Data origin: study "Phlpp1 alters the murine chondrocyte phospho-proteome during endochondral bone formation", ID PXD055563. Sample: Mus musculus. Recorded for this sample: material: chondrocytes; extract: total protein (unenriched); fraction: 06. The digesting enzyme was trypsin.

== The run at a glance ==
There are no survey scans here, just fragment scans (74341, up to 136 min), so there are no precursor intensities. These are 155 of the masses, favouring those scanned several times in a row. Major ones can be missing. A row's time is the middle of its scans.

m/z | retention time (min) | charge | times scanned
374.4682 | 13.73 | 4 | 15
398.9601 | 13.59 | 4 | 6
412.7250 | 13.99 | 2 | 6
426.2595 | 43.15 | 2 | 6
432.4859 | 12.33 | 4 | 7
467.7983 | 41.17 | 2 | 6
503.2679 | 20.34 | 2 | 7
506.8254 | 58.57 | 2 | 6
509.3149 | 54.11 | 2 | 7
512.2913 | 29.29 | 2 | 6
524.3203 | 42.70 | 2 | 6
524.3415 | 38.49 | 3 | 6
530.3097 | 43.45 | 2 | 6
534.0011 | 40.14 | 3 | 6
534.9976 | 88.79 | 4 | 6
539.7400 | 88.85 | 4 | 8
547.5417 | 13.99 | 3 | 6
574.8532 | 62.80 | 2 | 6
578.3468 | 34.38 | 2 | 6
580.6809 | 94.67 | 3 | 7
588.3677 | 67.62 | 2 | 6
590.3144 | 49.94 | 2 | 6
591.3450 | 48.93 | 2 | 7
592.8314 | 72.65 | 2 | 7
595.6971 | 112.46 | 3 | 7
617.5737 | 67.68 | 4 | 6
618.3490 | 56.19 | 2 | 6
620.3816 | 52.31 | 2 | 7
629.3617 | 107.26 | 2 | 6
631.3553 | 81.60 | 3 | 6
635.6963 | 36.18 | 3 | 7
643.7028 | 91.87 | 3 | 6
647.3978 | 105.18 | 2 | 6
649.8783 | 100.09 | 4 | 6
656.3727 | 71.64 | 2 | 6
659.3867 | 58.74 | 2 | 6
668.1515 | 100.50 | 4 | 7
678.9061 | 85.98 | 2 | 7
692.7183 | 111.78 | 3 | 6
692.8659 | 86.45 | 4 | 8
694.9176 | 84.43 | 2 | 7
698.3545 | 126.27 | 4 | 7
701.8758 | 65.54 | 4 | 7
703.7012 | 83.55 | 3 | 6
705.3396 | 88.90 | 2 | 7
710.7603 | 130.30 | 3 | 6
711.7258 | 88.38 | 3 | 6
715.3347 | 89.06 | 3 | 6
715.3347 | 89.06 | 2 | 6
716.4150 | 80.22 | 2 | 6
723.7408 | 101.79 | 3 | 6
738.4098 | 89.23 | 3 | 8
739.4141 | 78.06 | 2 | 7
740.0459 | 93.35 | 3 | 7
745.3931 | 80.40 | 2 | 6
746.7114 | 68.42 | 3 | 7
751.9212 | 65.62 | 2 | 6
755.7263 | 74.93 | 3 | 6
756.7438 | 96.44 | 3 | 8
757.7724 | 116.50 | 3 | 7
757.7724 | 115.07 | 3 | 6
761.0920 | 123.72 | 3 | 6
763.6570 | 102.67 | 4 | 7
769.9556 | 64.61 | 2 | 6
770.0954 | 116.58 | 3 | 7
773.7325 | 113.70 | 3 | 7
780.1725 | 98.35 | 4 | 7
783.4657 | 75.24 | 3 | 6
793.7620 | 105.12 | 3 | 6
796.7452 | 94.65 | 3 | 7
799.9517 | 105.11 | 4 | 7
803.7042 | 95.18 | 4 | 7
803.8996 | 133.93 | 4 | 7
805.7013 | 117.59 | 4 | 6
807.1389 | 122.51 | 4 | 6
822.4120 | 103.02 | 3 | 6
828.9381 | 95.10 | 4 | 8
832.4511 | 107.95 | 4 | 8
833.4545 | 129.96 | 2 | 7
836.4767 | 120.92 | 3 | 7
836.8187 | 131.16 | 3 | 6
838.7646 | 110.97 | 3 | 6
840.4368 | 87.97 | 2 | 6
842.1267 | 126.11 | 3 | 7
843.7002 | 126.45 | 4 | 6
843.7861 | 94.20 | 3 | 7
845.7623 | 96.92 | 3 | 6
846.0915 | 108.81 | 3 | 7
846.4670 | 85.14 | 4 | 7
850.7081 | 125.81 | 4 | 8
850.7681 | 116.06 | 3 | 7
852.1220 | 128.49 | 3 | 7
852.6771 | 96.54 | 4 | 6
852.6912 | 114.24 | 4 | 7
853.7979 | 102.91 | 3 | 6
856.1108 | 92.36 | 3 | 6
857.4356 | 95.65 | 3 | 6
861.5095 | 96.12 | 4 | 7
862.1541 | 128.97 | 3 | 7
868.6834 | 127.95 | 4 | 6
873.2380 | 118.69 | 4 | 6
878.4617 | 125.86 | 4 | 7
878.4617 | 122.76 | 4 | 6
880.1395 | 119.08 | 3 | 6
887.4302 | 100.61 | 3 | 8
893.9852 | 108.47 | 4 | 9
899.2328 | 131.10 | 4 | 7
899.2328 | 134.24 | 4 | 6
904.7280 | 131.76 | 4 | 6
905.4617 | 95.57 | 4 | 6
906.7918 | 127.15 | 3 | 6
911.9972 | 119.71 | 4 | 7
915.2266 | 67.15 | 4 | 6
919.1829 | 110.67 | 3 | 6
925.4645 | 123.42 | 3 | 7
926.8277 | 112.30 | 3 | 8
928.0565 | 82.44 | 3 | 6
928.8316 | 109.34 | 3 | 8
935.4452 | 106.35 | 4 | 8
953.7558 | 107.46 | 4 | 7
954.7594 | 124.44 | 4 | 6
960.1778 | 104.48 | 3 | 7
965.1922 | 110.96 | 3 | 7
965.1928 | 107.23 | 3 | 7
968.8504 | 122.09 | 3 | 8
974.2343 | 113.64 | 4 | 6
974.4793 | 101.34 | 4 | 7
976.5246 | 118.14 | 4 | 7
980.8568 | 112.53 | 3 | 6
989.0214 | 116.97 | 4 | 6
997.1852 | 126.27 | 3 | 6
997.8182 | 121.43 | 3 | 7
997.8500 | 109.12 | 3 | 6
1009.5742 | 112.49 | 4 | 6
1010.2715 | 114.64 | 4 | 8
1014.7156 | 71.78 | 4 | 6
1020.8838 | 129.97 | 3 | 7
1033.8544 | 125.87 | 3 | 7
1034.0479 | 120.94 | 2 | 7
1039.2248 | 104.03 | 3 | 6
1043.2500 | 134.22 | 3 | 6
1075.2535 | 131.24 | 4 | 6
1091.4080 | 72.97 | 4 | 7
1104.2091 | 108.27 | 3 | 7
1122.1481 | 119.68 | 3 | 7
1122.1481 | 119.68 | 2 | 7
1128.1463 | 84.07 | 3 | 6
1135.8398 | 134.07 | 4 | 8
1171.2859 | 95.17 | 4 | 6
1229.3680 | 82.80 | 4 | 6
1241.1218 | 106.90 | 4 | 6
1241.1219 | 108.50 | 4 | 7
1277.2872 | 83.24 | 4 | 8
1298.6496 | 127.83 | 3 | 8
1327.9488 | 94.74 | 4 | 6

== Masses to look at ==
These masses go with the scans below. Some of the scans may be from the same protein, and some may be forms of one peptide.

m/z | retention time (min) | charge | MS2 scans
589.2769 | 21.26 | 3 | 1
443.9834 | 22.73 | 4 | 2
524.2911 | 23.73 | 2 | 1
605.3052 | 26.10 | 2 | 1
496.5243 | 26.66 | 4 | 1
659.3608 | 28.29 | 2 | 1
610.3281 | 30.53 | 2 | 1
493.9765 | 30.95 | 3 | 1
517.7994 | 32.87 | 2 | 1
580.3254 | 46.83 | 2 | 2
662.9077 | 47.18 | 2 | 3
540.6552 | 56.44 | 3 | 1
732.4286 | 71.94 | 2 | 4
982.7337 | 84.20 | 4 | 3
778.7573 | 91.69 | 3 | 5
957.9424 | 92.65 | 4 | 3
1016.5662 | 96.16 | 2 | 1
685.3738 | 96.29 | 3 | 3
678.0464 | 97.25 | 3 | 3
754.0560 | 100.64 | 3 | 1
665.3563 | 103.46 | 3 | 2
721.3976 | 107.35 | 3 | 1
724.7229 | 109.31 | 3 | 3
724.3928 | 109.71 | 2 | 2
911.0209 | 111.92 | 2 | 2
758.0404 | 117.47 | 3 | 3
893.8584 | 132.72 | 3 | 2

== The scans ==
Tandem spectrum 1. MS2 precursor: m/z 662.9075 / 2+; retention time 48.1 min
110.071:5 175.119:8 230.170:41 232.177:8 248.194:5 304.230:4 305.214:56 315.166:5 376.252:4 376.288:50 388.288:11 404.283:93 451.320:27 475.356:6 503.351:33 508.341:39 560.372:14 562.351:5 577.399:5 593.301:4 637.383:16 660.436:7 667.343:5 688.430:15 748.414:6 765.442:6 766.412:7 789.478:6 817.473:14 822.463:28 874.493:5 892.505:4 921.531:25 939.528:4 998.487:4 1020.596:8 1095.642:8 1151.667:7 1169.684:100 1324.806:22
Peak assignments:
* 451.320 = y1+
* 508.341 = y2+
* 637.383 = y3+
* 765.442 = y4+
* 822.463 = y5+
* 921.531 = y6+
* 404.283 = b1+
* 503.351 = b2+
* 560.372 = b3+
* 688.430 = b4+
* 817.473 = b5+
* 874.493 = b6+
* 748.414 = y4-NH3+
* 376.288 = a1+
* 475.356 = a2+
* 660.436 = a4+
* 789.478 = a5+
* 1324.806 = p+
* 305.214 = whole tag
Likeliest peptide: [TMTpro]-VVGQEGK[TMTpro]
Assignment confidence: 99%
From: Dipeptidyl peptidase 3 (Dpp3, Q99KK7)

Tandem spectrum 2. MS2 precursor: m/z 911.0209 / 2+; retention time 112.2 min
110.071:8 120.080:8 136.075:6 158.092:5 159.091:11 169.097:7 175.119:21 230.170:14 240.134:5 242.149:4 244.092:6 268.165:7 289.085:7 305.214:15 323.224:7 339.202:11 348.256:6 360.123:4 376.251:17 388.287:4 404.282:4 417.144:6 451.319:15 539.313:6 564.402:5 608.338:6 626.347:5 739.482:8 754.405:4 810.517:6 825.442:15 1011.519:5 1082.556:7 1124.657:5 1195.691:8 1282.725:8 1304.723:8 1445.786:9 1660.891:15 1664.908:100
Peak assignments:
* 175.119 = y1+
* 739.482 = y7+
* 810.517 = y8+
* 1124.657 = y11+
* 1195.691 = y12+
* 1282.725 = y13+
* 1445.786 = y14+
* 376.251 = b1+
* 539.313 = b2+
* 626.347 = b3+
* 754.405 = b5+
* 825.442 = b6+
* 1011.519 = b7+
* 1082.556 = b8+
* 158.092 = y1-NH3+
* 608.338 = b3-H2O+
* 348.256 = a1+
* 240.134 = internal APA
* 242.149 = internal AVA
* 268.165 = internal PAV
* 339.202 = internal APAV
* 136.075 = Imm-Y
* 159.091 = Imm-W
* 305.214 = whole tag
Likeliest peptide: [TMTpro]-AYSAGAWAPAVALLR
Assignment confidence: 99%
From: Prolyl 3-hydroxylase 3 (P3h3, Q8CG70)

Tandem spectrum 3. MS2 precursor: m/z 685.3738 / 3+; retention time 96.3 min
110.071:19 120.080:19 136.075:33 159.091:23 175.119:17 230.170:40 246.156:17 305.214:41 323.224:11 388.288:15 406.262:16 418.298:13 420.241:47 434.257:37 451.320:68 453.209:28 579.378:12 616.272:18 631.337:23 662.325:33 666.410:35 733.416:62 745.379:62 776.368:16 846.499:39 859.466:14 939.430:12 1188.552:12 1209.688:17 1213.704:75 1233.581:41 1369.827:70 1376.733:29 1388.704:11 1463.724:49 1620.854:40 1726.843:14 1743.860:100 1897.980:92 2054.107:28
Peak assignments:
* 451.320 = y1+
* 579.378 = y2+
* 666.410 = y3+
* 1376.733 = y9+
* 1620.854 = y11+
* 434.257 = b1+
* 1388.704 = b9+
* 631.337 = y8-H2O++
* 406.262 = a1+
* 2054.107 = p+
* 120.080 = Imm-F
* 136.075 = Imm-Y
* 305.214 = whole tag
Likeliest peptide: [TMTpro]-EPFPTIYVDSQK[TMTpro], carrying a sodium ion in place of a proton (+21.982 Da) at an undetermined site
Assignment confidence: 40%
From: Asparagine--tRNA ligase, cytoplasmic (Nars1, Q8BP47), if the peptide is right

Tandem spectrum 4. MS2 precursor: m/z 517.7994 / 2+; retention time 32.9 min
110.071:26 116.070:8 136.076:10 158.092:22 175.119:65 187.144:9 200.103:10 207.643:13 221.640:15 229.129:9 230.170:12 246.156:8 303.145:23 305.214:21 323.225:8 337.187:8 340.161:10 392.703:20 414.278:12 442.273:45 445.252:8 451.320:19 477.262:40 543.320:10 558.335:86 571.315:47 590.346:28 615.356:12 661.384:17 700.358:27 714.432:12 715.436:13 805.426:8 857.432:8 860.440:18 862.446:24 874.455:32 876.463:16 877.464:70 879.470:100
Peak assignments:
* 175.119 = y1+
* 246.156 = y2+
* 445.252 = y4+
* 558.335 = y5+
* 337.187 = y6++
* 477.262 = b2+
* 590.346 = b3+
* 661.384 = b4+
* 158.092 = y1-NH3+
* 229.129 = y2-NH3+
* 305.214 = whole tag
Likeliest peptide: [TMTpro]-GDIAQAR
Assignment confidence: 99%
From: Tolloid-like protein 1 (Tll1, Q62381) (or a close relative)

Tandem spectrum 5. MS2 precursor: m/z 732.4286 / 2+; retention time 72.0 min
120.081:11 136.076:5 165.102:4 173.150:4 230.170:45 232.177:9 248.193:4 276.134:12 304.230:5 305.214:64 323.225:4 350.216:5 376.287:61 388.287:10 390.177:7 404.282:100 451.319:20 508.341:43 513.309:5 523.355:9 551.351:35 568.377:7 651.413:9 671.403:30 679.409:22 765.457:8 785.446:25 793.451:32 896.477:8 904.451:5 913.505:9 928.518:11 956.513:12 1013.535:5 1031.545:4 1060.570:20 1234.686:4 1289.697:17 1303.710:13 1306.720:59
Peak assignments:
* 451.319 = y1+
* 508.341 = y2+
* 671.403 = y3+
* 785.446 = y4+
* 913.505 = y5+
* 1060.570 = y6+
* 404.282 = b1+
* 551.351 = b2+
* 679.409 = b3+
* 793.451 = b4+
* 956.513 = b5+
* 1013.535 = b6+
* 896.477 = y5-NH3+
* 376.287 = a1+
* 523.355 = a2+
* 651.413 = a3+
* 765.457 = a4+
* 928.518 = a5+
* 276.134 = internal FQ
* 390.177 = internal FQN
* 120.081 = Imm-F
* 136.076 = Imm-Y
* 305.214 = whole tag
Likeliest peptide: [TMTpro]-VFQNYGK[TMTpro]
Assignment confidence: 99%
From: Annexin A1 (Anxa1, P10107)

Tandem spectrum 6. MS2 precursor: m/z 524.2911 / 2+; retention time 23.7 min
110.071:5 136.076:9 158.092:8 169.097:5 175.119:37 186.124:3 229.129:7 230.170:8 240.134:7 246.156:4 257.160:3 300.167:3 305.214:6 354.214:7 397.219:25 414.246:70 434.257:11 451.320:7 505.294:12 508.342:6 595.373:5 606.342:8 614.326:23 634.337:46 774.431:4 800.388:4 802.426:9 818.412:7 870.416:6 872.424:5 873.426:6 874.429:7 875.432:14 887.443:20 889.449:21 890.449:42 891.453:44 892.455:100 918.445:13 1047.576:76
Peak assignments:
* 175.119 = y1+
* 246.156 = y2+
* 414.246 = y4+
* 614.326 = y6+
* 434.257 = b1+
* 505.294 = b2+
* 634.337 = b3+
* 802.426 = b5+
* 158.092 = y1-NH3+
* 229.129 = y2-NH3+
* 300.167 = y3-NH3+
* 397.219 = y4-NH3+
* 606.342 = a3+
* 774.431 = a5+
* 1047.576 = p+
* 240.134 = internal PAA
* 305.214 = whole tag
Likeliest peptide: [TMTpro]-EAEPAAR
Assignment confidence: 99%
From: Ubiquitin carboxyl-terminal hydrolase 39 (Usp39, Q3TIX9)

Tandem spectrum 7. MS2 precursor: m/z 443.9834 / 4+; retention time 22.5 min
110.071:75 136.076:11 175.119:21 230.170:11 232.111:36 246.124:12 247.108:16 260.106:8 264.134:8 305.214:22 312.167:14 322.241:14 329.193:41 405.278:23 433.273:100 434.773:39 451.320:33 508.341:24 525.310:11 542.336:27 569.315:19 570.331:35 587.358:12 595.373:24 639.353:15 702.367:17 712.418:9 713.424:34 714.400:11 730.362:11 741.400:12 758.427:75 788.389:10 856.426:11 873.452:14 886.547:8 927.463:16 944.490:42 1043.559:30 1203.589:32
Peak assignments:
* 175.119 = y1+
* 329.193 = y3+
* 758.427 = y7+
* 873.452 = y8+
* 944.490 = y9+
* 1043.559 = y10+
* 1203.589 = y11+
* 433.273 = b1+
* 570.331 = b2+
* 730.362 = b3+
* 312.167 = y3-NH3+
* 569.315 = y5-NH3+
* 741.400 = y7-NH3+
* 856.426 = y8-NH3+
* 927.463 = y9-NH3+
* 405.278 = a1+
* 542.336 = a2+
* 702.367 = a3+
* 232.111 = internal C[Carbamidomethyl]V-CO
* 260.106 = internal C[Carbamidomethyl]V
* 110.071 = Imm-H
* 305.214 = whole tag
Likeliest peptide: [TMTpro]-QHC[Carbamidomethyl]VADTATRPGR
Assignment confidence: 99%
From: Prolyl 3-hydroxylase 3 (P3h3, Q8CG70)

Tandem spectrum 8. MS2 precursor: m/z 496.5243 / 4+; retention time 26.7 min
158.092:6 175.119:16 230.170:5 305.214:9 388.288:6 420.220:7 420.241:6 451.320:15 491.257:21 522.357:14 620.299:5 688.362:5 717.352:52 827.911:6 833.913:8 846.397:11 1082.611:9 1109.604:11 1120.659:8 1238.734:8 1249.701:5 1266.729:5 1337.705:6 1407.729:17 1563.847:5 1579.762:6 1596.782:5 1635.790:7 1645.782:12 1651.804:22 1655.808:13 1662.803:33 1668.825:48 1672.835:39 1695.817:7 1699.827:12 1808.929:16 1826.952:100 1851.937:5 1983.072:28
Peak assignments:
* 175.119 = y1+
* 420.220 = y4+
* 491.257 = y5+
* 620.299 = y6+
* 717.352 = y7+
* 846.397 = y8+
* 1407.729 = y10+
* 420.241 = b1+
* 1266.729 = b5+
* 1563.847 = b8+
* 158.092 = y1-NH3+
* 688.362 = b3-NH3+
* 1120.659 = b4-NH3+
* 1249.701 = b5-NH3+
* 1238.734 = a5+
* 1983.072 = p+
* 305.214 = whole tag
Likeliest peptide: [TMTpro]-DREK[TMTpro]EPEAASSR
Assignment confidence: 99%
From: Ubiquitin carboxyl-terminal hydrolase 39 (Usp39, Q3TIX9)

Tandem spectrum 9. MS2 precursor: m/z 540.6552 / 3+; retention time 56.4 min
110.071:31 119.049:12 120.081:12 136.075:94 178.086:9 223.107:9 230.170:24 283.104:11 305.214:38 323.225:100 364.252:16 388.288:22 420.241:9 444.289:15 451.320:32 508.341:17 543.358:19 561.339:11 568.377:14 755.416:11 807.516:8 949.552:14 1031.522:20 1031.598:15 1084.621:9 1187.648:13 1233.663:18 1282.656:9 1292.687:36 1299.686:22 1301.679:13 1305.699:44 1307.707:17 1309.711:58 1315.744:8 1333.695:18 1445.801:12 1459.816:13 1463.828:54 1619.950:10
Relative to scan 5, the neutral mass is about 156.10 Da heavier. Recurring here: scan 5's y1+ and y2+. Moved by the same mass: scan 5's b4+ to 949.552 (b5+ here).
Peak assignments:
* 451.320 = y1+
* 508.341 = y2+
* 949.552 = b5+
* 543.358 = b2-NH3+
* 1619.950 = p+
* 120.081 = Imm-F
* 136.075 = Imm-Y
* 305.214 = whole tag
Likeliest peptide: [TMTpro]-RVFQNYGK[TMTpro]
Assignment confidence: 90%
From: Annexin A1 (Anxa1, P10107)

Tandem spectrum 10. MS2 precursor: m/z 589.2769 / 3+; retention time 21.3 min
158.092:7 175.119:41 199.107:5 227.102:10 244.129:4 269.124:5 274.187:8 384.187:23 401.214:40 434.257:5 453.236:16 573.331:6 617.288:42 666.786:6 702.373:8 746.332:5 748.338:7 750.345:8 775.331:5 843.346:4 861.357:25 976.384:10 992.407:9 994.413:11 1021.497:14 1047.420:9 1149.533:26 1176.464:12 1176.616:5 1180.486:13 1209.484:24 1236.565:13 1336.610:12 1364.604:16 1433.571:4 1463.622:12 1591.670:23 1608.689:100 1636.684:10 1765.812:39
Peak assignments:
* 175.119 = y1+
* 401.214 = y3+
* 617.288 = y5+
* 861.357 = y7+
* 976.384 = y8+
* 1047.420 = y9+
* 1176.464 = y10+
* 666.786 = y11++
* 434.257 = b1+
* 453.236 = b5++
* 1149.533 = b7+
* 1236.565 = b8+
* 158.092 = y1-NH3+
* 384.187 = y3-NH3+
* 843.346 = y7-H2O+
* 573.331 = b2-NH3+
* 702.373 = b3-NH3+
* 1765.812 = p+
* 199.107 = internal EP-CO
* 227.102 = internal EP
Likeliest peptide: [TMTpro]-EREADEDSEPER
Assignment confidence: 99%
From: Ubiquitin carboxyl-terminal hydrolase 39 (Usp39, Q3TIX9)

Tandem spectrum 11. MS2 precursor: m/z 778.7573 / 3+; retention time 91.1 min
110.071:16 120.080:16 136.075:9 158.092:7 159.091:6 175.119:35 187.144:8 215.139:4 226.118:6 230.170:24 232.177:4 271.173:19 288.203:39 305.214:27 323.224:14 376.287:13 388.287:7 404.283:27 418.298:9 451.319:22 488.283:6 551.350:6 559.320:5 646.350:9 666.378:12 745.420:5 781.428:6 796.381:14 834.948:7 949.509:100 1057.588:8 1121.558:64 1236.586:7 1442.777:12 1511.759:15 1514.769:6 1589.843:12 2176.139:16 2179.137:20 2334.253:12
Peak assignments:
* 175.119 = y1+
* 288.203 = y2+
* 488.283 = y4+
* 559.320 = y5+
* 646.350 = y6+
* 745.420 = y7+
* 949.509 = y9+
* 1121.558 = y11+
* 1236.586 = y12+
* 834.948 = y13++
* 404.283 = b1+
* 551.350 = b2+
* 666.378 = b3+
* 1442.777 = b8+
* 1589.843 = b9+
* 158.092 = y1-NH3+
* 271.173 = y2-NH3+
* 376.287 = a1+
* 2334.253 = p+
* 120.080 = Imm-F
* 305.214 = whole tag
Likeliest peptide: [TMTpro]-VFDK[TMTpro]DGN[Deamidated]GFVSAAELR
Assignment confidence: 99%
From: Calmodulin-like protein 3 (Calml3, Q9D6P8)

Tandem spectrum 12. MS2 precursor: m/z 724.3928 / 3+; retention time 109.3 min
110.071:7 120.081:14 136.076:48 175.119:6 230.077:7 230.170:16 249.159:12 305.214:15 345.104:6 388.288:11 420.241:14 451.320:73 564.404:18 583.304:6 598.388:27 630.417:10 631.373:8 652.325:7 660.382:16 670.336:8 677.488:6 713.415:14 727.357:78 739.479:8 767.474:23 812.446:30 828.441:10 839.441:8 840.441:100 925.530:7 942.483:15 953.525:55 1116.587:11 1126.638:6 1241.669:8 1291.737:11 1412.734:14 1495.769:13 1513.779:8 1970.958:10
Peak assignments:
* 451.320 = y1+
* 598.388 = y2+
* 713.415 = y3+
* 828.441 = y4+
* 942.483 = y5+
* 420.241 = b1+
* 583.304 = b2+
* 670.336 = b3+
* 727.357 = b4+
* 840.441 = b5+
* 953.525 = b6+
* 1116.587 = b7+
* 652.325 = b3-H2O+
* 812.446 = a5+
* 925.530 = a6+
* 230.077 = internal ND
* 345.104 = internal NDD
* 120.081 = Imm-F
* 136.076 = Imm-Y
* 305.214 = whole tag
Likeliest peptide: [TMTpro]-DYSGLLYLNDDFK[TMTpro]
Assignment confidence: 90%
From: Prolyl 3-hydroxylase 3 (P3h3, Q8CG70)

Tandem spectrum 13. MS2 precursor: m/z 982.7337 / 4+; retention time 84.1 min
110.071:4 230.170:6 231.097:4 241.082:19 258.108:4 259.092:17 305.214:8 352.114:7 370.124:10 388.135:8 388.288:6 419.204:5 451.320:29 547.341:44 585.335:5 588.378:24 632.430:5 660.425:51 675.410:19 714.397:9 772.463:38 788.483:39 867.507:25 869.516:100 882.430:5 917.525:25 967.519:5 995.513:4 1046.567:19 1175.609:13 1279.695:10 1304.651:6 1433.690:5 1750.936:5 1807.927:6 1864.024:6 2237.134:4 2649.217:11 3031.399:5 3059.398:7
Peak assignments:
* 451.320 = y1+
* 588.378 = y2+
* 675.410 = y3+
* 772.463 = y4+
* 869.516 = y5+
* 1279.695 = y9+
* 1750.936 = y13+
* 1864.024 = y14+
* 2237.134 = y17+
* 547.341 = b2+
* 660.425 = b3+
* 788.483 = b4+
* 917.525 = b5+
* 1046.567 = b6+
* 1175.609 = b7+
* 1304.651 = b8+
* 1433.690 = b9+
* 2649.217 = b19+
* 3059.398 = b23+
* 632.430 = a3+
* 3031.399 = a23+
* 231.097 = internal EE-CO
* 241.082 = internal EE-H2O
* 258.108 = internal QE
* 259.092 = internal EE
* 370.124 = internal EEE-H2O
* 388.135 = internal EEE
* 419.204 = internal PPSH
* 110.071 = Imm-H
* 305.214 = whole tag
Likeliest peptide: [TMTpro]-ELLQEEEEEEEEEDILSRDPSPEPPSHK[TMTpro]
Assignment confidence: 99%
From: Prolyl 3-hydroxylase 3 (P3h3, Q8CG70)

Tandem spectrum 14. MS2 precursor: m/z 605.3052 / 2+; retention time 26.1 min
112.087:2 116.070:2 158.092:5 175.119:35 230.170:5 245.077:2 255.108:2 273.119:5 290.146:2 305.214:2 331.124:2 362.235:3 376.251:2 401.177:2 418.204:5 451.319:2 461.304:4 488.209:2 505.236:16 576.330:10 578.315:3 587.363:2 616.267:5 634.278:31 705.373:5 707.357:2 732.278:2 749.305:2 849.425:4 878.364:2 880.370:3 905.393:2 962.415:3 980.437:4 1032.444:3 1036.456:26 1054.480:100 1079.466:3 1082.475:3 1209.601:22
Peak assignments:
* 175.119 = y1+
* 290.146 = y2+
* 418.204 = y4+
* 505.236 = y5+
* 634.278 = y6+
* 749.305 = y7+
* 362.235 = b1+
* 461.304 = b2+
* 576.330 = b3+
* 705.373 = b4+
* 849.425 = b6+
* 158.092 = y1-NH3+
* 273.119 = y2-NH3+
* 401.177 = y4-NH3+
* 488.209 = y5-NH3+
* 616.267 = y6-H2O+
* 732.278 = y7-NH3+
* 1209.601 = p+
* 245.077 = internal DE
* 331.124 = internal SGAD
* 112.087 = Imm-R-NH3
* 305.214 = whole tag
Likeliest peptide: [TMTpro]-GVDESGADR
Assignment confidence: 99%
From: Heat shock 70 kDa protein 14 (Hspa14, Q99M31)

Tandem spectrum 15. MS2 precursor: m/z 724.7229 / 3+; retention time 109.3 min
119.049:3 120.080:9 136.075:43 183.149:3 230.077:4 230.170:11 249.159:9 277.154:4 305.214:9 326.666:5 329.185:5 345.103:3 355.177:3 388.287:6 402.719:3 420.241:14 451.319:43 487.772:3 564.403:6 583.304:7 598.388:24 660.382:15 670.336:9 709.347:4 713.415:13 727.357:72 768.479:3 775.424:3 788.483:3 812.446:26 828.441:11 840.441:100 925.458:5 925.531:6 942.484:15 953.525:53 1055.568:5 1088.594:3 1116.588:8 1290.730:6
Peak assignments:
* 451.319 = y1+
* 598.388 = y2+
* 713.415 = y3+
* 828.441 = y4+
* 942.484 = y5+
* 1055.568 = y6+
* 420.241 = b1+
* 583.304 = b2+
* 670.336 = b3+
* 727.357 = b4+
* 840.441 = b5+
* 953.525 = b6+
* 1116.588 = b7+
* 925.458 = y5-NH3+
* 709.347 = b4-H2O+
* 812.446 = a5+
* 925.531 = a6+
* 1088.594 = a7+
* 230.077 = internal ND
* 249.159 = internal LY-CO
* 277.154 = internal LY
* 345.103 = internal NDD
* 120.080 = Imm-F
* 136.075 = Imm-Y
* 305.214 = whole tag
Likeliest peptide: [TMTpro]-DYSGLLYLNDDFK[TMTpro] with an M+1 precursor
Assignment confidence: 99%
From: Prolyl 3-hydroxylase 3 (P3h3, Q8CG70)

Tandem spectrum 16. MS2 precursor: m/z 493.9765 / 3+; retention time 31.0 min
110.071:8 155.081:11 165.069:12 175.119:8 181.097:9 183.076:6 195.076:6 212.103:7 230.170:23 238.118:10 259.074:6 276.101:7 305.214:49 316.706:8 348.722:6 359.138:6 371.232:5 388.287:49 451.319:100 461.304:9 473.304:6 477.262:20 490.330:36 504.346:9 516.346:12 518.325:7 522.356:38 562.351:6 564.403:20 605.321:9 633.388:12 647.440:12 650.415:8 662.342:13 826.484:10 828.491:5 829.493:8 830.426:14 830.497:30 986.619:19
Peak assignments:
* 451.319 = y1+
* 522.356 = y2+
* 650.415 = y3+
* 490.330 = b2+
* 830.497 = b6+
* 504.346 = y2-H2O+
* 633.388 = y3-NH3+
* 473.304 = b2-NH3+
* 371.232 = b5-H2O++
* 305.214 = whole tag
Likeliest peptide: K[TMTpro]GPTAAQAK[TMTpro]
Assignment confidence: 45%
Could also be: [TMTpro]-KGPTAAQAK[TMTpro] [30%]
Same sequence; the site is what is uncertain.
From: Endothelial differentiation-related factor 1 (Edf1, Q9JMG1), if the peptide is right

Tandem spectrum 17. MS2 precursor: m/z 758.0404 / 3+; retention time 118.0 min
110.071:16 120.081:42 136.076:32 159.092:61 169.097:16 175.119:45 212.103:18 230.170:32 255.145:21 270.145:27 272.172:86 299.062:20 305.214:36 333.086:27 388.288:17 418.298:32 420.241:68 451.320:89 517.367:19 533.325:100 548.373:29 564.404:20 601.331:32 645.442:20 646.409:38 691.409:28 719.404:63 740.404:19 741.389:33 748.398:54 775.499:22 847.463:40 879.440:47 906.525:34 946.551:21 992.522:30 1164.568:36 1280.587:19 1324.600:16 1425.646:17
Peak assignments:
* 175.119 = y1+
* 272.172 = y2+
* 601.331 = y5+
* 748.398 = y6+
* 879.440 = y7+
* 992.522 = y8+
* 1164.568 = y10+
* 1324.600 = y11+
* 1425.646 = y12+
* 420.241 = b1+
* 533.325 = b2+
* 719.404 = b3+
* 847.463 = b4+
* 1280.587 = b8+
* 255.145 = y2-NH3+
* 691.409 = a3+
* 333.086 = internal C[Carbamidomethyl]GD
* 120.081 = Imm-F
* 159.092 = Imm-W
* 305.214 = whole tag
Likeliest peptide: [TMTpro]-DLWQTC[Carbamidomethyl]GDLMFSLEPR
Assignment confidence: 99%
From: Dipeptidyl peptidase 3 (Dpp3, Q99KK7)

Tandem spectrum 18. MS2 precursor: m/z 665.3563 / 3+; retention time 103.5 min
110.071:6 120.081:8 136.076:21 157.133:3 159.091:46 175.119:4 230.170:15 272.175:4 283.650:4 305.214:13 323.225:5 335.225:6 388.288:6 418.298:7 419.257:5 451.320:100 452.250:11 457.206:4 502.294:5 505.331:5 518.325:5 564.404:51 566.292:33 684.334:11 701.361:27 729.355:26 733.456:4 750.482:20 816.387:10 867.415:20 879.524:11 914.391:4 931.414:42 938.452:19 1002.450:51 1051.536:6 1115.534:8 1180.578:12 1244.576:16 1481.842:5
Peak assignments:
* 451.320 = y1+
* 564.404 = y2+
* 750.482 = y3+
* 879.524 = y4+
* 452.250 = b1+
* 566.292 = b2+
* 729.355 = b3+
* 816.387 = b4+
* 931.414 = b5+
* 1002.450 = b6+
* 1115.534 = b7+
* 1244.576 = b8+
* 733.456 = y3-NH3+
* 502.294 = b2-CH4SO+
* 867.415 = b5-CH4SO+
* 914.391 = b5-NH3+
* 938.452 = b6-CH4SO+
* 1051.536 = b7-CH4SO+
* 1180.578 = b8-CH4SO+
* 701.361 = a3+
* 136.076 = Imm-Y
* 159.091 = Imm-W
* 305.214 = whole tag
Likeliest peptide: [TMTpro]-M[Oxidation]NYSDAIEWLK[TMTpro]
Assignment confidence: 99%
From: Asparagine--tRNA ligase, cytoplasmic (Nars1, Q8BP47)

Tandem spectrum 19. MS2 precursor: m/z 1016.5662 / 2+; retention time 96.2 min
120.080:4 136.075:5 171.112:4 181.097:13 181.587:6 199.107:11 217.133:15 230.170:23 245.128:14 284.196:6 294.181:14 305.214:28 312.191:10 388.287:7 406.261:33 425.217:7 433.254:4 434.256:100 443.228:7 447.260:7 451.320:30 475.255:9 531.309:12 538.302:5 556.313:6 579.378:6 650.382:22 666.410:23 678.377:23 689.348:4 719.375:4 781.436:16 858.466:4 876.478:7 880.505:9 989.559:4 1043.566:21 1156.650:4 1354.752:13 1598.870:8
Peak assignments:
* 451.320 = y1+
* 579.378 = y2+
* 666.410 = y3+
* 781.436 = y4+
* 880.505 = y5+
* 1043.566 = y6+
* 1156.650 = y7+
* 1354.752 = y9+
* 1598.870 = y11+
* 434.256 = b1+
* 531.309 = b2+
* 678.377 = b3+
* 876.478 = b5+
* 989.559 = b6+
* 858.466 = b5-H2O+
* 406.261 = a1+
* 650.382 = a3+
* 171.112 = internal PT-CO
* 181.097 = internal PT-H2O
* 199.107 = internal PT
* 217.133 = internal PF-CO
* 245.128 = internal PF
* 294.181 = internal PTI-H2O
* 312.191 = internal PTI
* 443.228 = internal PFPT
* 475.255 = internal PTIY
* 556.313 = internal PFPTI
* 689.348 = internal PTIYVD
* 719.375 = internal PFPTIY
* 120.080 = Imm-F
* 136.075 = Imm-Y
* 305.214 = whole tag
Likeliest peptide: [TMTpro]-EPFPTIYVDSQK[TMTpro]
Assignment confidence: 99%
From: Asparagine--tRNA ligase, cytoplasmic (Nars1, Q8BP47)

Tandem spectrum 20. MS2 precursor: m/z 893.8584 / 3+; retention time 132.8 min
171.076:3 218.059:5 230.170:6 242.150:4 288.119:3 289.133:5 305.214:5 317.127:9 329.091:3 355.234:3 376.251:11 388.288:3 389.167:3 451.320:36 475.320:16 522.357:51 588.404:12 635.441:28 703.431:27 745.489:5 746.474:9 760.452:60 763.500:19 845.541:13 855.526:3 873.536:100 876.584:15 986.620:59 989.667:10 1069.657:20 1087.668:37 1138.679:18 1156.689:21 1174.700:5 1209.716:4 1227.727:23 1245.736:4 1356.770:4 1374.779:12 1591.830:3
Peak assignments:
* 451.320 = y1+
* 522.357 = y2+
* 635.441 = y3+
* 763.500 = y4+
* 876.584 = y5+
* 989.667 = y6+
* 376.251 = b1+
* 475.320 = b2+
* 588.404 = b3+
* 703.431 = b4+
* 760.452 = b5+
* 873.536 = b6+
* 986.620 = b7+
* 1087.668 = b8+
* 1174.700 = b9+
* 1245.736 = b10+
* 1374.779 = b11+
* 1591.830 = b13+
* 745.489 = y4-H2O+
* 746.474 = y4-NH3+
* 855.526 = b6-H2O+
* 1069.657 = b8-H2O+
* 1156.689 = b9-H2O+
* 1227.727 = b10-H2O+
* 1356.770 = b11-H2O+
* 845.541 = a6+
* 218.059 = internal C[Carbamidomethyl]G
* 242.150 = internal LQ
* 288.119 = internal SAE
* 317.127 = internal C[Carbamidomethyl]GV
* 355.234 = internal LLQ
* 389.167 = internal TSAE
* 305.214 = whole tag
Likeliest peptide: [TMTpro]-AVLDGLLTSAEC[Carbamidomethyl]GVLLQLAK[TMTpro]
Assignment confidence: 99%
From: Prolyl 3-hydroxylase 3 (P3h3, Q8CG70)

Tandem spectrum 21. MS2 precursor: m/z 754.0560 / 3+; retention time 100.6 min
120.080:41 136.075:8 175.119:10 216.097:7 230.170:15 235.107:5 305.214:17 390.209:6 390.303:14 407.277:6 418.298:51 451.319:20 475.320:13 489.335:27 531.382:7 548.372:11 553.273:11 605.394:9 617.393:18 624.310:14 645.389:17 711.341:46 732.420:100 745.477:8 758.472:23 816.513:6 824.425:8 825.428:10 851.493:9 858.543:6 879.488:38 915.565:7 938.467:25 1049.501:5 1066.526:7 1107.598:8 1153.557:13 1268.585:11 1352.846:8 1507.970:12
Peak assignments:
* 175.119 = y1+
* 390.209 = y3+
* 553.273 = y4+
* 624.310 = y5+
* 711.341 = y6+
* 824.425 = y7+
* 938.467 = y8+
* 1066.526 = y9+
* 1153.557 = y10+
* 1268.585 = y11+
* 418.298 = b1+
* 489.335 = b2+
* 617.393 = b3+
* 732.420 = b4+
* 879.488 = b5+
* 1107.598 = b7+
* 1049.501 = y9-NH3+
* 390.303 = a1+
* 851.493 = a5+
* 216.097 = internal SQ
* 235.107 = internal AY
* 120.080 = Imm-F
* 136.075 = Imm-Y
* 305.214 = whole tag
Likeliest peptide: [TMTpro]-LAQDFLDSQNLSAYNTR
Assignment confidence: 99%
From: Dipeptidyl peptidase 3 (Dpp3, Q99KK7)

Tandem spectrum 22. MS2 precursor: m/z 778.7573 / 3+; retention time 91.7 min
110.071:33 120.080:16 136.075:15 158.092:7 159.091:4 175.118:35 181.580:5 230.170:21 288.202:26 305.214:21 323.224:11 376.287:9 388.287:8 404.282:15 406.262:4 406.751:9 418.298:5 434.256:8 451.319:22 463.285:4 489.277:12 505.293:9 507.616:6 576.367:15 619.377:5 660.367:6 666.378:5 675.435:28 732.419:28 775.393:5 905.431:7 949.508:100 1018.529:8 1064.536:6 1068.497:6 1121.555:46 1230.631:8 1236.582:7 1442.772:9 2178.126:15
The same precursor as scan 11. Recurring here: that scan's b1+, b3+, b8+, y1+, y2+, y9+, y11+ and y12+.
Peak assignments:
* 175.118 = y1+
* 288.202 = y2+
* 949.508 = y9+
* 1064.536 = y10+
* 1121.555 = y11+
* 1236.582 = y12+
* 404.282 = b1+
* 666.378 = b3+
* 1442.772 = b8+
* 158.092 = y1-NH3+
* 376.287 = a1+
* 120.080 = Imm-F
* 305.214 = whole tag
Likeliest peptide: [TMTpro]-VFDK[TMTpro]DGN[Deamidated]GFVSAAELR
Assignment confidence: 99%
From: Calmodulin-like protein 3 (Calml3, Q9D6P8)

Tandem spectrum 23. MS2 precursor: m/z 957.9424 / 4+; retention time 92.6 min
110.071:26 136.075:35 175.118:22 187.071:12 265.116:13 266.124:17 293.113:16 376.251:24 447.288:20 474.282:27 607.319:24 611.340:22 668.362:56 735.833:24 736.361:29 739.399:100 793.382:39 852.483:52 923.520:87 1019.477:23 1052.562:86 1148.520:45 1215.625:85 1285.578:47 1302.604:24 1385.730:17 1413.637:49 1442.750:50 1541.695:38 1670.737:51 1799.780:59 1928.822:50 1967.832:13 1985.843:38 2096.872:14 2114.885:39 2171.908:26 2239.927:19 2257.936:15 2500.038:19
Peak assignments:
* 175.118 = y1+
* 474.282 = y3+
* 611.340 = y4+
* 668.362 = y5+
* 739.399 = y6+
* 852.483 = y7+
* 923.520 = y8+
* 1052.562 = y9+
* 1215.625 = y10+
* 1385.730 = y12+
* 1442.750 = y13+
* 376.251 = b1+
* 447.288 = b2+
* 607.319 = b3+
* 736.361 = b4+
* 793.382 = b5+
* 1019.477 = b7+
* 1148.520 = b8+
* 1285.578 = b9+
* 1413.637 = b10+
* 735.833 = b11++
* 1541.695 = b12+
* 1670.737 = b13+
* 1799.780 = b14+
* 1928.822 = b15+
* 1985.843 = b16+
* 2114.885 = b17+
* 2171.908 = b18+
* 1967.832 = b16-H2O+
* 2096.872 = b17-H2O+
* 187.071 = internal EG
* 265.116 = internal YE-CO
* 266.124 = internal HQ
* 293.113 = internal YE
* 110.071 = Imm-H
* 136.075 = Imm-Y
Likeliest peptide: [TMTpro]-AAC[Carbamidomethyl]EGPEEHQGAEEEGEGSQGGLYEAIAGHWIR
Assignment confidence: 99%
From: Prolyl 3-hydroxylase 3 (P3h3, Q8CG70)

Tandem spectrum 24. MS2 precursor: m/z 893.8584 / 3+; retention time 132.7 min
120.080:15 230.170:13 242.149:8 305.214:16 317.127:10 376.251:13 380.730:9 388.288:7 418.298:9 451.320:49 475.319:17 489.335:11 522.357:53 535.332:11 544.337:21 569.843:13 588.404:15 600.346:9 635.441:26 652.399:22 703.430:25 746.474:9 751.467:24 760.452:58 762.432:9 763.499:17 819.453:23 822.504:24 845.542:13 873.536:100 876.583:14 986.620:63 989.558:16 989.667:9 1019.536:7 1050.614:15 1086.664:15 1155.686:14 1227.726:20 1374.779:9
The same precursor as scan 20 and at about the same time. The peaks in common include that scan's b7+, b11+, y1+, y2+, y3+, y4+, y5+ and y6+.
Peak assignments:
* 451.320 = y1+
* 522.357 = y2+
* 635.441 = y3+
* 763.499 = y4+
* 876.583 = y5+
* 989.667 = y6+
* 376.251 = b1+
* 475.319 = b2+
* 588.404 = b3+
* 703.430 = b4+
* 760.452 = b5+
* 873.536 = b6+
* 986.620 = b7+
* 1374.779 = b11+
* 746.474 = y4-NH3+
* 1227.726 = b10-H2O+
* 845.542 = a6+
* 242.149 = internal LQ
* 317.127 = internal C[Carbamidomethyl]GV
* 305.214 = whole tag
Likeliest peptide: [TMTpro]-AVLDGLLTSAEC[Carbamidomethyl]GVLLQLAK[TMTpro]
Assignment confidence: 99%
From: Prolyl 3-hydroxylase 3 (P3h3, Q8CG70)
Likely also present: [TMTpro]-DLSAAGIGLLAAATQSLSMPASLGR/3 at m/z 892.50, with y6+ 600.346, b5+ 762.432, b6+ 819.453, b8+ 989.558

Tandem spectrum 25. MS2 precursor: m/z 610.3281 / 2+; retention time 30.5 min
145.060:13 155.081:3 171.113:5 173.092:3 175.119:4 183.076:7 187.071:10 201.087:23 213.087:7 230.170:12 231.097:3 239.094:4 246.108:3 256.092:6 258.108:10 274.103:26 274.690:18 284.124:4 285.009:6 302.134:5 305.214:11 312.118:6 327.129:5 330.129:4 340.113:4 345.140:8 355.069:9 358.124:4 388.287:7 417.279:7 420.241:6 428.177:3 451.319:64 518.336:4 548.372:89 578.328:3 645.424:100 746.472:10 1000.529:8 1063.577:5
Peak assignments:
* 451.319 = y1+
* 548.372 = y2+
* 645.424 = y3+
* 746.472 = y4+
* 145.060 = b2+
* 274.103 = b3+
* 345.140 = b4+
* 256.092 = b3-H2O+
* 327.129 = b4-H2O+
* 246.108 = a3+
* 173.092 = internal EA-CO
* 183.076 = internal EA-H2O
* 187.071 = internal GE
* 201.087 = internal EA
* 213.087 = internal ET-H2O
* 231.097 = internal ET
* 258.108 = internal GEA
* 284.124 = internal AET-H2O
* 302.134 = internal AET
* 312.118 = internal EAE-H2O
* 330.129 = internal EAE
* 305.214 = whole tag
Likeliest peptide: SGEAETPPK[TMTpro]
Assignment confidence: 99%
From: BAG family molecular chaperone regulator 3 (Bag3, Q9JLV1)

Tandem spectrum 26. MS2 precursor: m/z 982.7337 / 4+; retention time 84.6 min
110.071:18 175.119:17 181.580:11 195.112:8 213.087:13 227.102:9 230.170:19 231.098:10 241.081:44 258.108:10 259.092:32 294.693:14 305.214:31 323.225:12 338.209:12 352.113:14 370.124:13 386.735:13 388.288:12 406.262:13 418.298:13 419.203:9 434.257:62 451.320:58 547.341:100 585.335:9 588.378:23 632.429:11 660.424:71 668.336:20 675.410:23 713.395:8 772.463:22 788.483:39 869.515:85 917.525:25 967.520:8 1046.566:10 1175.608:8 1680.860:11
The same precursor as scan 13 and at about the same time. Recurring here: scan 13's b5+, b6+, b7+, y1+, y2+, y3+, y4+ and y5+.
Peak assignments:
* 451.320 = y1+
* 588.378 = y2+
* 294.693 = y2++
* 675.410 = y3+
* 338.209 = y3++
* 772.463 = y4+
* 386.735 = y4++
* 869.515 = y5+
* 434.257 = b1+
* 547.341 = b2+
* 660.424 = b3+
* 788.483 = b4+
* 917.525 = b5+
* 1046.566 = b6+
* 1175.608 = b7+
* 406.262 = a1+
* 632.429 = a3+
* 195.112 = internal PP
* 213.087 = internal DP
* 227.102 = internal PE
* 231.098 = internal EE-CO
* 241.081 = internal EE-H2O
* 258.108 = internal QE
* 259.092 = internal EE
* 419.203 = internal PPSH
* 110.071 = Imm-H
* 305.214 = whole tag
Likeliest peptide: [TMTpro]-ELLQEEEEEEEEEDILSRDPSPEPPSHK[TMTpro]
Assignment confidence: 90%
From: Prolyl 3-hydroxylase 3 (P3h3, Q8CG70)

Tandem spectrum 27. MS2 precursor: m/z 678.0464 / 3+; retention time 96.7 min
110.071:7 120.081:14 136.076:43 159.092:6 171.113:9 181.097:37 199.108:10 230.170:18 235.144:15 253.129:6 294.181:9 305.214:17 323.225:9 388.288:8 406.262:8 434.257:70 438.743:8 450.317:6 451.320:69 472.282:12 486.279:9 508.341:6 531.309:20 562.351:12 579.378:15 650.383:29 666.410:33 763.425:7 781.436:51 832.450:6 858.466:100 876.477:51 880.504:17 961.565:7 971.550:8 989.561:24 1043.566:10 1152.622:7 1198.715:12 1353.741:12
The same neutral mass as scan 19, at another charge. The peaks in common include scan 19's b5+, b6+, y1+, y2+, y3+, y4+, y5+ and y6+.
Peak assignments:
* 451.320 = y1+
* 579.378 = y2+
* 666.410 = y3+
* 781.436 = y4+
* 880.504 = y5+
* 1043.566 = y6+
* 434.257 = b1+
* 531.309 = b2+
* 876.477 = b5+
* 989.561 = b6+
* 1152.622 = b7+
* 562.351 = y2-NH3+
* 763.425 = y4-H2O+
* 858.466 = b5-H2O+
* 971.550 = b6-H2O+
* 406.262 = a1+
* 650.383 = a3+
* 961.565 = a6+
* 171.113 = internal PT-CO
* 181.097 = internal PT-H2O
* 199.108 = internal PT
* 120.081 = Imm-F
* 136.076 = Imm-Y
* 305.214 = whole tag
Likeliest peptide: [TMTpro]-EPFPTIYVDSQK[TMTpro]
Assignment confidence: 99%
From: Asparagine--tRNA ligase, cytoplasmic (Nars1, Q8BP47)

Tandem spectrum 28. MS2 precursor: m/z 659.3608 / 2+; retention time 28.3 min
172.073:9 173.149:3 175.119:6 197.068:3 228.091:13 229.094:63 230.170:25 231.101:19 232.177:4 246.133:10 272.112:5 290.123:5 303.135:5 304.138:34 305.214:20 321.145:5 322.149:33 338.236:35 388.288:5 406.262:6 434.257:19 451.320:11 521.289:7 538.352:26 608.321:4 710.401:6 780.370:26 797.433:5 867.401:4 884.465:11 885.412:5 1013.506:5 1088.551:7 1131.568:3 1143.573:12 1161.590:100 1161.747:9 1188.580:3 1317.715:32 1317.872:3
Peak assignments:
* 451.320 = y1+
* 538.352 = y2+
* 710.401 = y4+
* 797.433 = y5+
* 884.465 = y6+
* 434.257 = b1+
* 521.289 = b2+
* 608.321 = b3+
* 780.370 = b5+
* 867.401 = b6+
* 406.262 = a1+
* 1317.715 = p+
* 305.214 = whole tag
Likeliest peptide: [TMTpro]-ESSGDSK[TMTpro]
Assignment confidence: 99%
From: Echinoderm microtubule-associated protein-like 1 (Eml1, Q05BC3)

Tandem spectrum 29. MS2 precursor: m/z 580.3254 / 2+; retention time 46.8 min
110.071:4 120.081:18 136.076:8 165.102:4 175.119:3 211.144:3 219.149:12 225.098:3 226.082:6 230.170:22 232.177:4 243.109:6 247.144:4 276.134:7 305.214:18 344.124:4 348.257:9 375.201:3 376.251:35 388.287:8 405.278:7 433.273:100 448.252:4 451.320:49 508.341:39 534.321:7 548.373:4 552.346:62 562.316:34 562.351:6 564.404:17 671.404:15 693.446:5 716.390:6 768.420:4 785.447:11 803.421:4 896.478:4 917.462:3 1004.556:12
Against scan 5, the neutral mass is about 304.21 Da lighter. Recurring here: scan 5's y1+, y2+, y3+ and y4+. Moved by the same mass: that scan's b2+ to 247.144, b3+ to 375.201.
Peak assignments:
* 451.320 = y1+
* 508.341 = y2+
* 671.404 = y3+
* 785.447 = y4+
* 247.144 = b2+
* 375.201 = b3+
* 768.420 = y4-NH3+
* 896.478 = y5-NH3+
* 219.149 = a2+
* 120.081 = Imm-F
* 136.076 = Imm-Y
* 305.214 = whole tag
Likeliest peptide: VFQNYGK[TMTpro]
Assignment confidence: 99%
From: Annexin A1 (Anxa1, P10107)

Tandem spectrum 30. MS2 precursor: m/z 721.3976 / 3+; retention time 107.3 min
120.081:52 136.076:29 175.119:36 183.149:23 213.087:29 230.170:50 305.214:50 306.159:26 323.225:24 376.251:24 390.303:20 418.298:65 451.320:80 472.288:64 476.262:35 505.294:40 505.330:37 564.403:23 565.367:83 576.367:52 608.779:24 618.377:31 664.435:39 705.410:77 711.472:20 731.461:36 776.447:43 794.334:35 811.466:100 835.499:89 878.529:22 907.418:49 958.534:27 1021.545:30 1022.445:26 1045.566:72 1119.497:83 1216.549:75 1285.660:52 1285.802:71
Peak assignments:
* 175.119 = y1+
* 472.288 = y4+
* 811.466 = y7+
* 958.534 = y8+
* 1045.566 = y9+
* 505.330 = b2+
* 576.367 = b3+
* 705.410 = b4+
* 776.447 = b5+
* 120.081 = Imm-F
* 305.214 = whole tag
Likeliest peptide: [TMTpro]-SLAEANNLSFPLEPLSR
Assignment confidence: 99%
From: Cyclin-Y (Ccny, Q8BGU5)
Likely also present: [TMTpro]-LFVGNLPPDITEEEMR/3 at m/z 722.05, with y2+ 306.159, b2+ 565.367, b3+ 664.435, y6+ 794.334, b5+ 835.499, y7+ 907.418, y8+ 1022.445, y9+ 1119.497, y10+ 1216.549

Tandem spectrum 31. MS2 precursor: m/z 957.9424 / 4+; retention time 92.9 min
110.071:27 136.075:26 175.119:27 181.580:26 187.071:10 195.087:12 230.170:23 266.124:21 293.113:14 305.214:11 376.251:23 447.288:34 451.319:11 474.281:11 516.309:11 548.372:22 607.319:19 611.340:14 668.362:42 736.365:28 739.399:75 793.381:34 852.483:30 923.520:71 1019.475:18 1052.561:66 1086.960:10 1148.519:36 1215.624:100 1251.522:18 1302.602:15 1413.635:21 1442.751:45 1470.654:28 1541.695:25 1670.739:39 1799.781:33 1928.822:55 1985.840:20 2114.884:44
Same precursor as scan 23 and at about the same time. Shared peaks include scan 23's y4+, y5+, y6+, y7+, y8+, y9+, y10+ and y13+.
Peak assignments:
* 175.119 = y1+
* 474.281 = y3+
* 611.340 = y4+
* 668.362 = y5+
* 739.399 = y6+
* 852.483 = y7+
* 923.520 = y8+
* 1052.561 = y9+
* 1215.624 = y10+
* 1442.751 = y13+
* 376.251 = b1+
* 447.288 = b2+
* 607.319 = b3+
* 736.365 = b4+
* 793.381 = b5+
* 1019.475 = b7+
* 1148.519 = b8+
* 1413.635 = b10+
* 1470.654 = b11+
* 1541.695 = b12+
* 1670.739 = b13+
* 1799.781 = b14+
* 1928.822 = b15+
* 1985.840 = b16+
* 2114.884 = b17+
* 187.071 = internal EG
* 195.087 = internal GH
* 266.124 = internal HQ
* 293.113 = internal YE
* 110.071 = Imm-H
* 136.075 = Imm-Y
* 305.214 = whole tag
Likeliest peptide: [TMTpro]-AAC[Carbamidomethyl]EGPEEHQGAEEEGEGSQGGLYEAIAGHWIR
Assignment confidence: 99%
From: Prolyl 3-hydroxylase 3 (P3h3, Q8CG70)

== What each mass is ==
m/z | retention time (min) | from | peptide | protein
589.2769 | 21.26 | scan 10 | [TMTpro]-EREADEDSEPER | Usp39
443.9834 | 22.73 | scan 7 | [TMTpro]-QHC[Carbamidomethyl]VADTATRPGR | P3h3
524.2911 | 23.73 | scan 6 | [TMTpro]-EAEPAAR | Usp39
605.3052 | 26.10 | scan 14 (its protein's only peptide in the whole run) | [TMTpro]-GVDESGADR | Hspa14 (rests on one peptide)
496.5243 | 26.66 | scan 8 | [TMTpro]-DREK[TMTpro]EPEAASSR | Usp39
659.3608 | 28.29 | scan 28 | [TMTpro]-ESSGDSK[TMTpro] | Eml1
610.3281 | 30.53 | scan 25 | SGEAETPPK[TMTpro] | Bag3
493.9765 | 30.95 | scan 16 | K[TMTpro]GPTAAQAK[TMTpro] (only a guess) | Edf1, if the peptide is right
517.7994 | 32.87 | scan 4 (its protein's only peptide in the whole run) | [TMTpro]-GDIAQAR | Tll1 (or a close relative) (rests on one peptide)
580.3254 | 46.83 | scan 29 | VFQNYGK[TMTpro] | Anxa1
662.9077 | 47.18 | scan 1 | [TMTpro]-VVGQEGK[TMTpro] | Dpp3
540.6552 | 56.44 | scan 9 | [TMTpro]-RVFQNYGK[TMTpro] | Anxa1
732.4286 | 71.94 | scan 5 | [TMTpro]-VFQNYGK[TMTpro] | Anxa1
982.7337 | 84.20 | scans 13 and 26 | [TMTpro]-ELLQEEEEEEEEEDILSRDPSPEPPSHK[TMTpro] | P3h3
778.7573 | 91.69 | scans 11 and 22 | [TMTpro]-VFDK[TMTpro]DGN[Deamidated]GFVSAAELR | Calml3
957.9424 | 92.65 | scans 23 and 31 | [TMTpro]-AAC[Carbamidomethyl]EGPEEHQGAEEEGEGSQGGLYEAIAGHWIR | P3h3
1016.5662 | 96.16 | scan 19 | [TMTpro]-EPFPTIYVDSQK[TMTpro] | Nars1
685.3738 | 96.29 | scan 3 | [TMTpro]-EPFPTIYVDSQK[TMTpro] plus a sodium ion in place of a proton (+21.982 Da), site not determined (only a guess) | Nars1, if the peptide is right
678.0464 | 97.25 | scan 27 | [TMTpro]-EPFPTIYVDSQK[TMTpro] | Nars1
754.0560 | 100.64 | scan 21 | [TMTpro]-LAQDFLDSQNLSAYNTR | Dpp3
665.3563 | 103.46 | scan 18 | [TMTpro]-M[Oxidation]NYSDAIEWLK[TMTpro] | Nars1
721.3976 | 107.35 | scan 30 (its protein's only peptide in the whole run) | [TMTpro]-SLAEANNLSFPLEPLSR | Ccny (rests on one peptide)
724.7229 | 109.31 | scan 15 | [TMTpro]-DYSGLLYLNDDFK[TMTpro] with an M+1 precursor | P3h3
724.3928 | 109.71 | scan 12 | [TMTpro]-DYSGLLYLNDDFK[TMTpro] | P3h3
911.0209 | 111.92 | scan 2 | [TMTpro]-AYSAGAWAPAVALLR | P3h3
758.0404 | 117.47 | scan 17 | [TMTpro]-DLWQTC[Carbamidomethyl]GDLMFSLEPR | Dpp3
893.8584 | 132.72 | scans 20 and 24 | [TMTpro]-AVLDGLLTSAEC[Carbamidomethyl]GVLLQLAK[TMTpro] | P3h3

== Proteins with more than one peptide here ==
- Scans 1, 17 and 21: 3 peptides of Dipeptidyl peptidase 3 (Dpp3, Q99KK7). These scans cover residues 142-157, 183-199 and 203-209 of its 738 residues.
- Scans 2, 7, 12, 13, 15, 20, 23, 24, 26 and 31: 6 peptides of Prolyl 3-hydroxylase 3 (P3h3, Q8CG70). These scans cover residues 49-63, 253-285, 291-303, 463-482, 604-616 and 685-712 of its 732 residues.
- Scans 5, 9 and 29: 2 peptides of Annexin A1 (Anxa1, P10107). These scans cover residues 235-242 of its 346 residues.
- Scans 6, 8 and 10: 3 peptides of Ubiquitin carboxyl-terminal hydrolase 39 (Usp39, Q3TIX9). These scans cover residues 33-44, 53-59 and 74-85 of its 564 residues.
- Scans 18, 19 and 27: 2 peptides of Asparagine--tRNA ligase, cytoplasmic (Nars1, Q8BP47). These scans cover residues 50-61 and 402-412 of its 559 residues. Scan 3 may belong here too.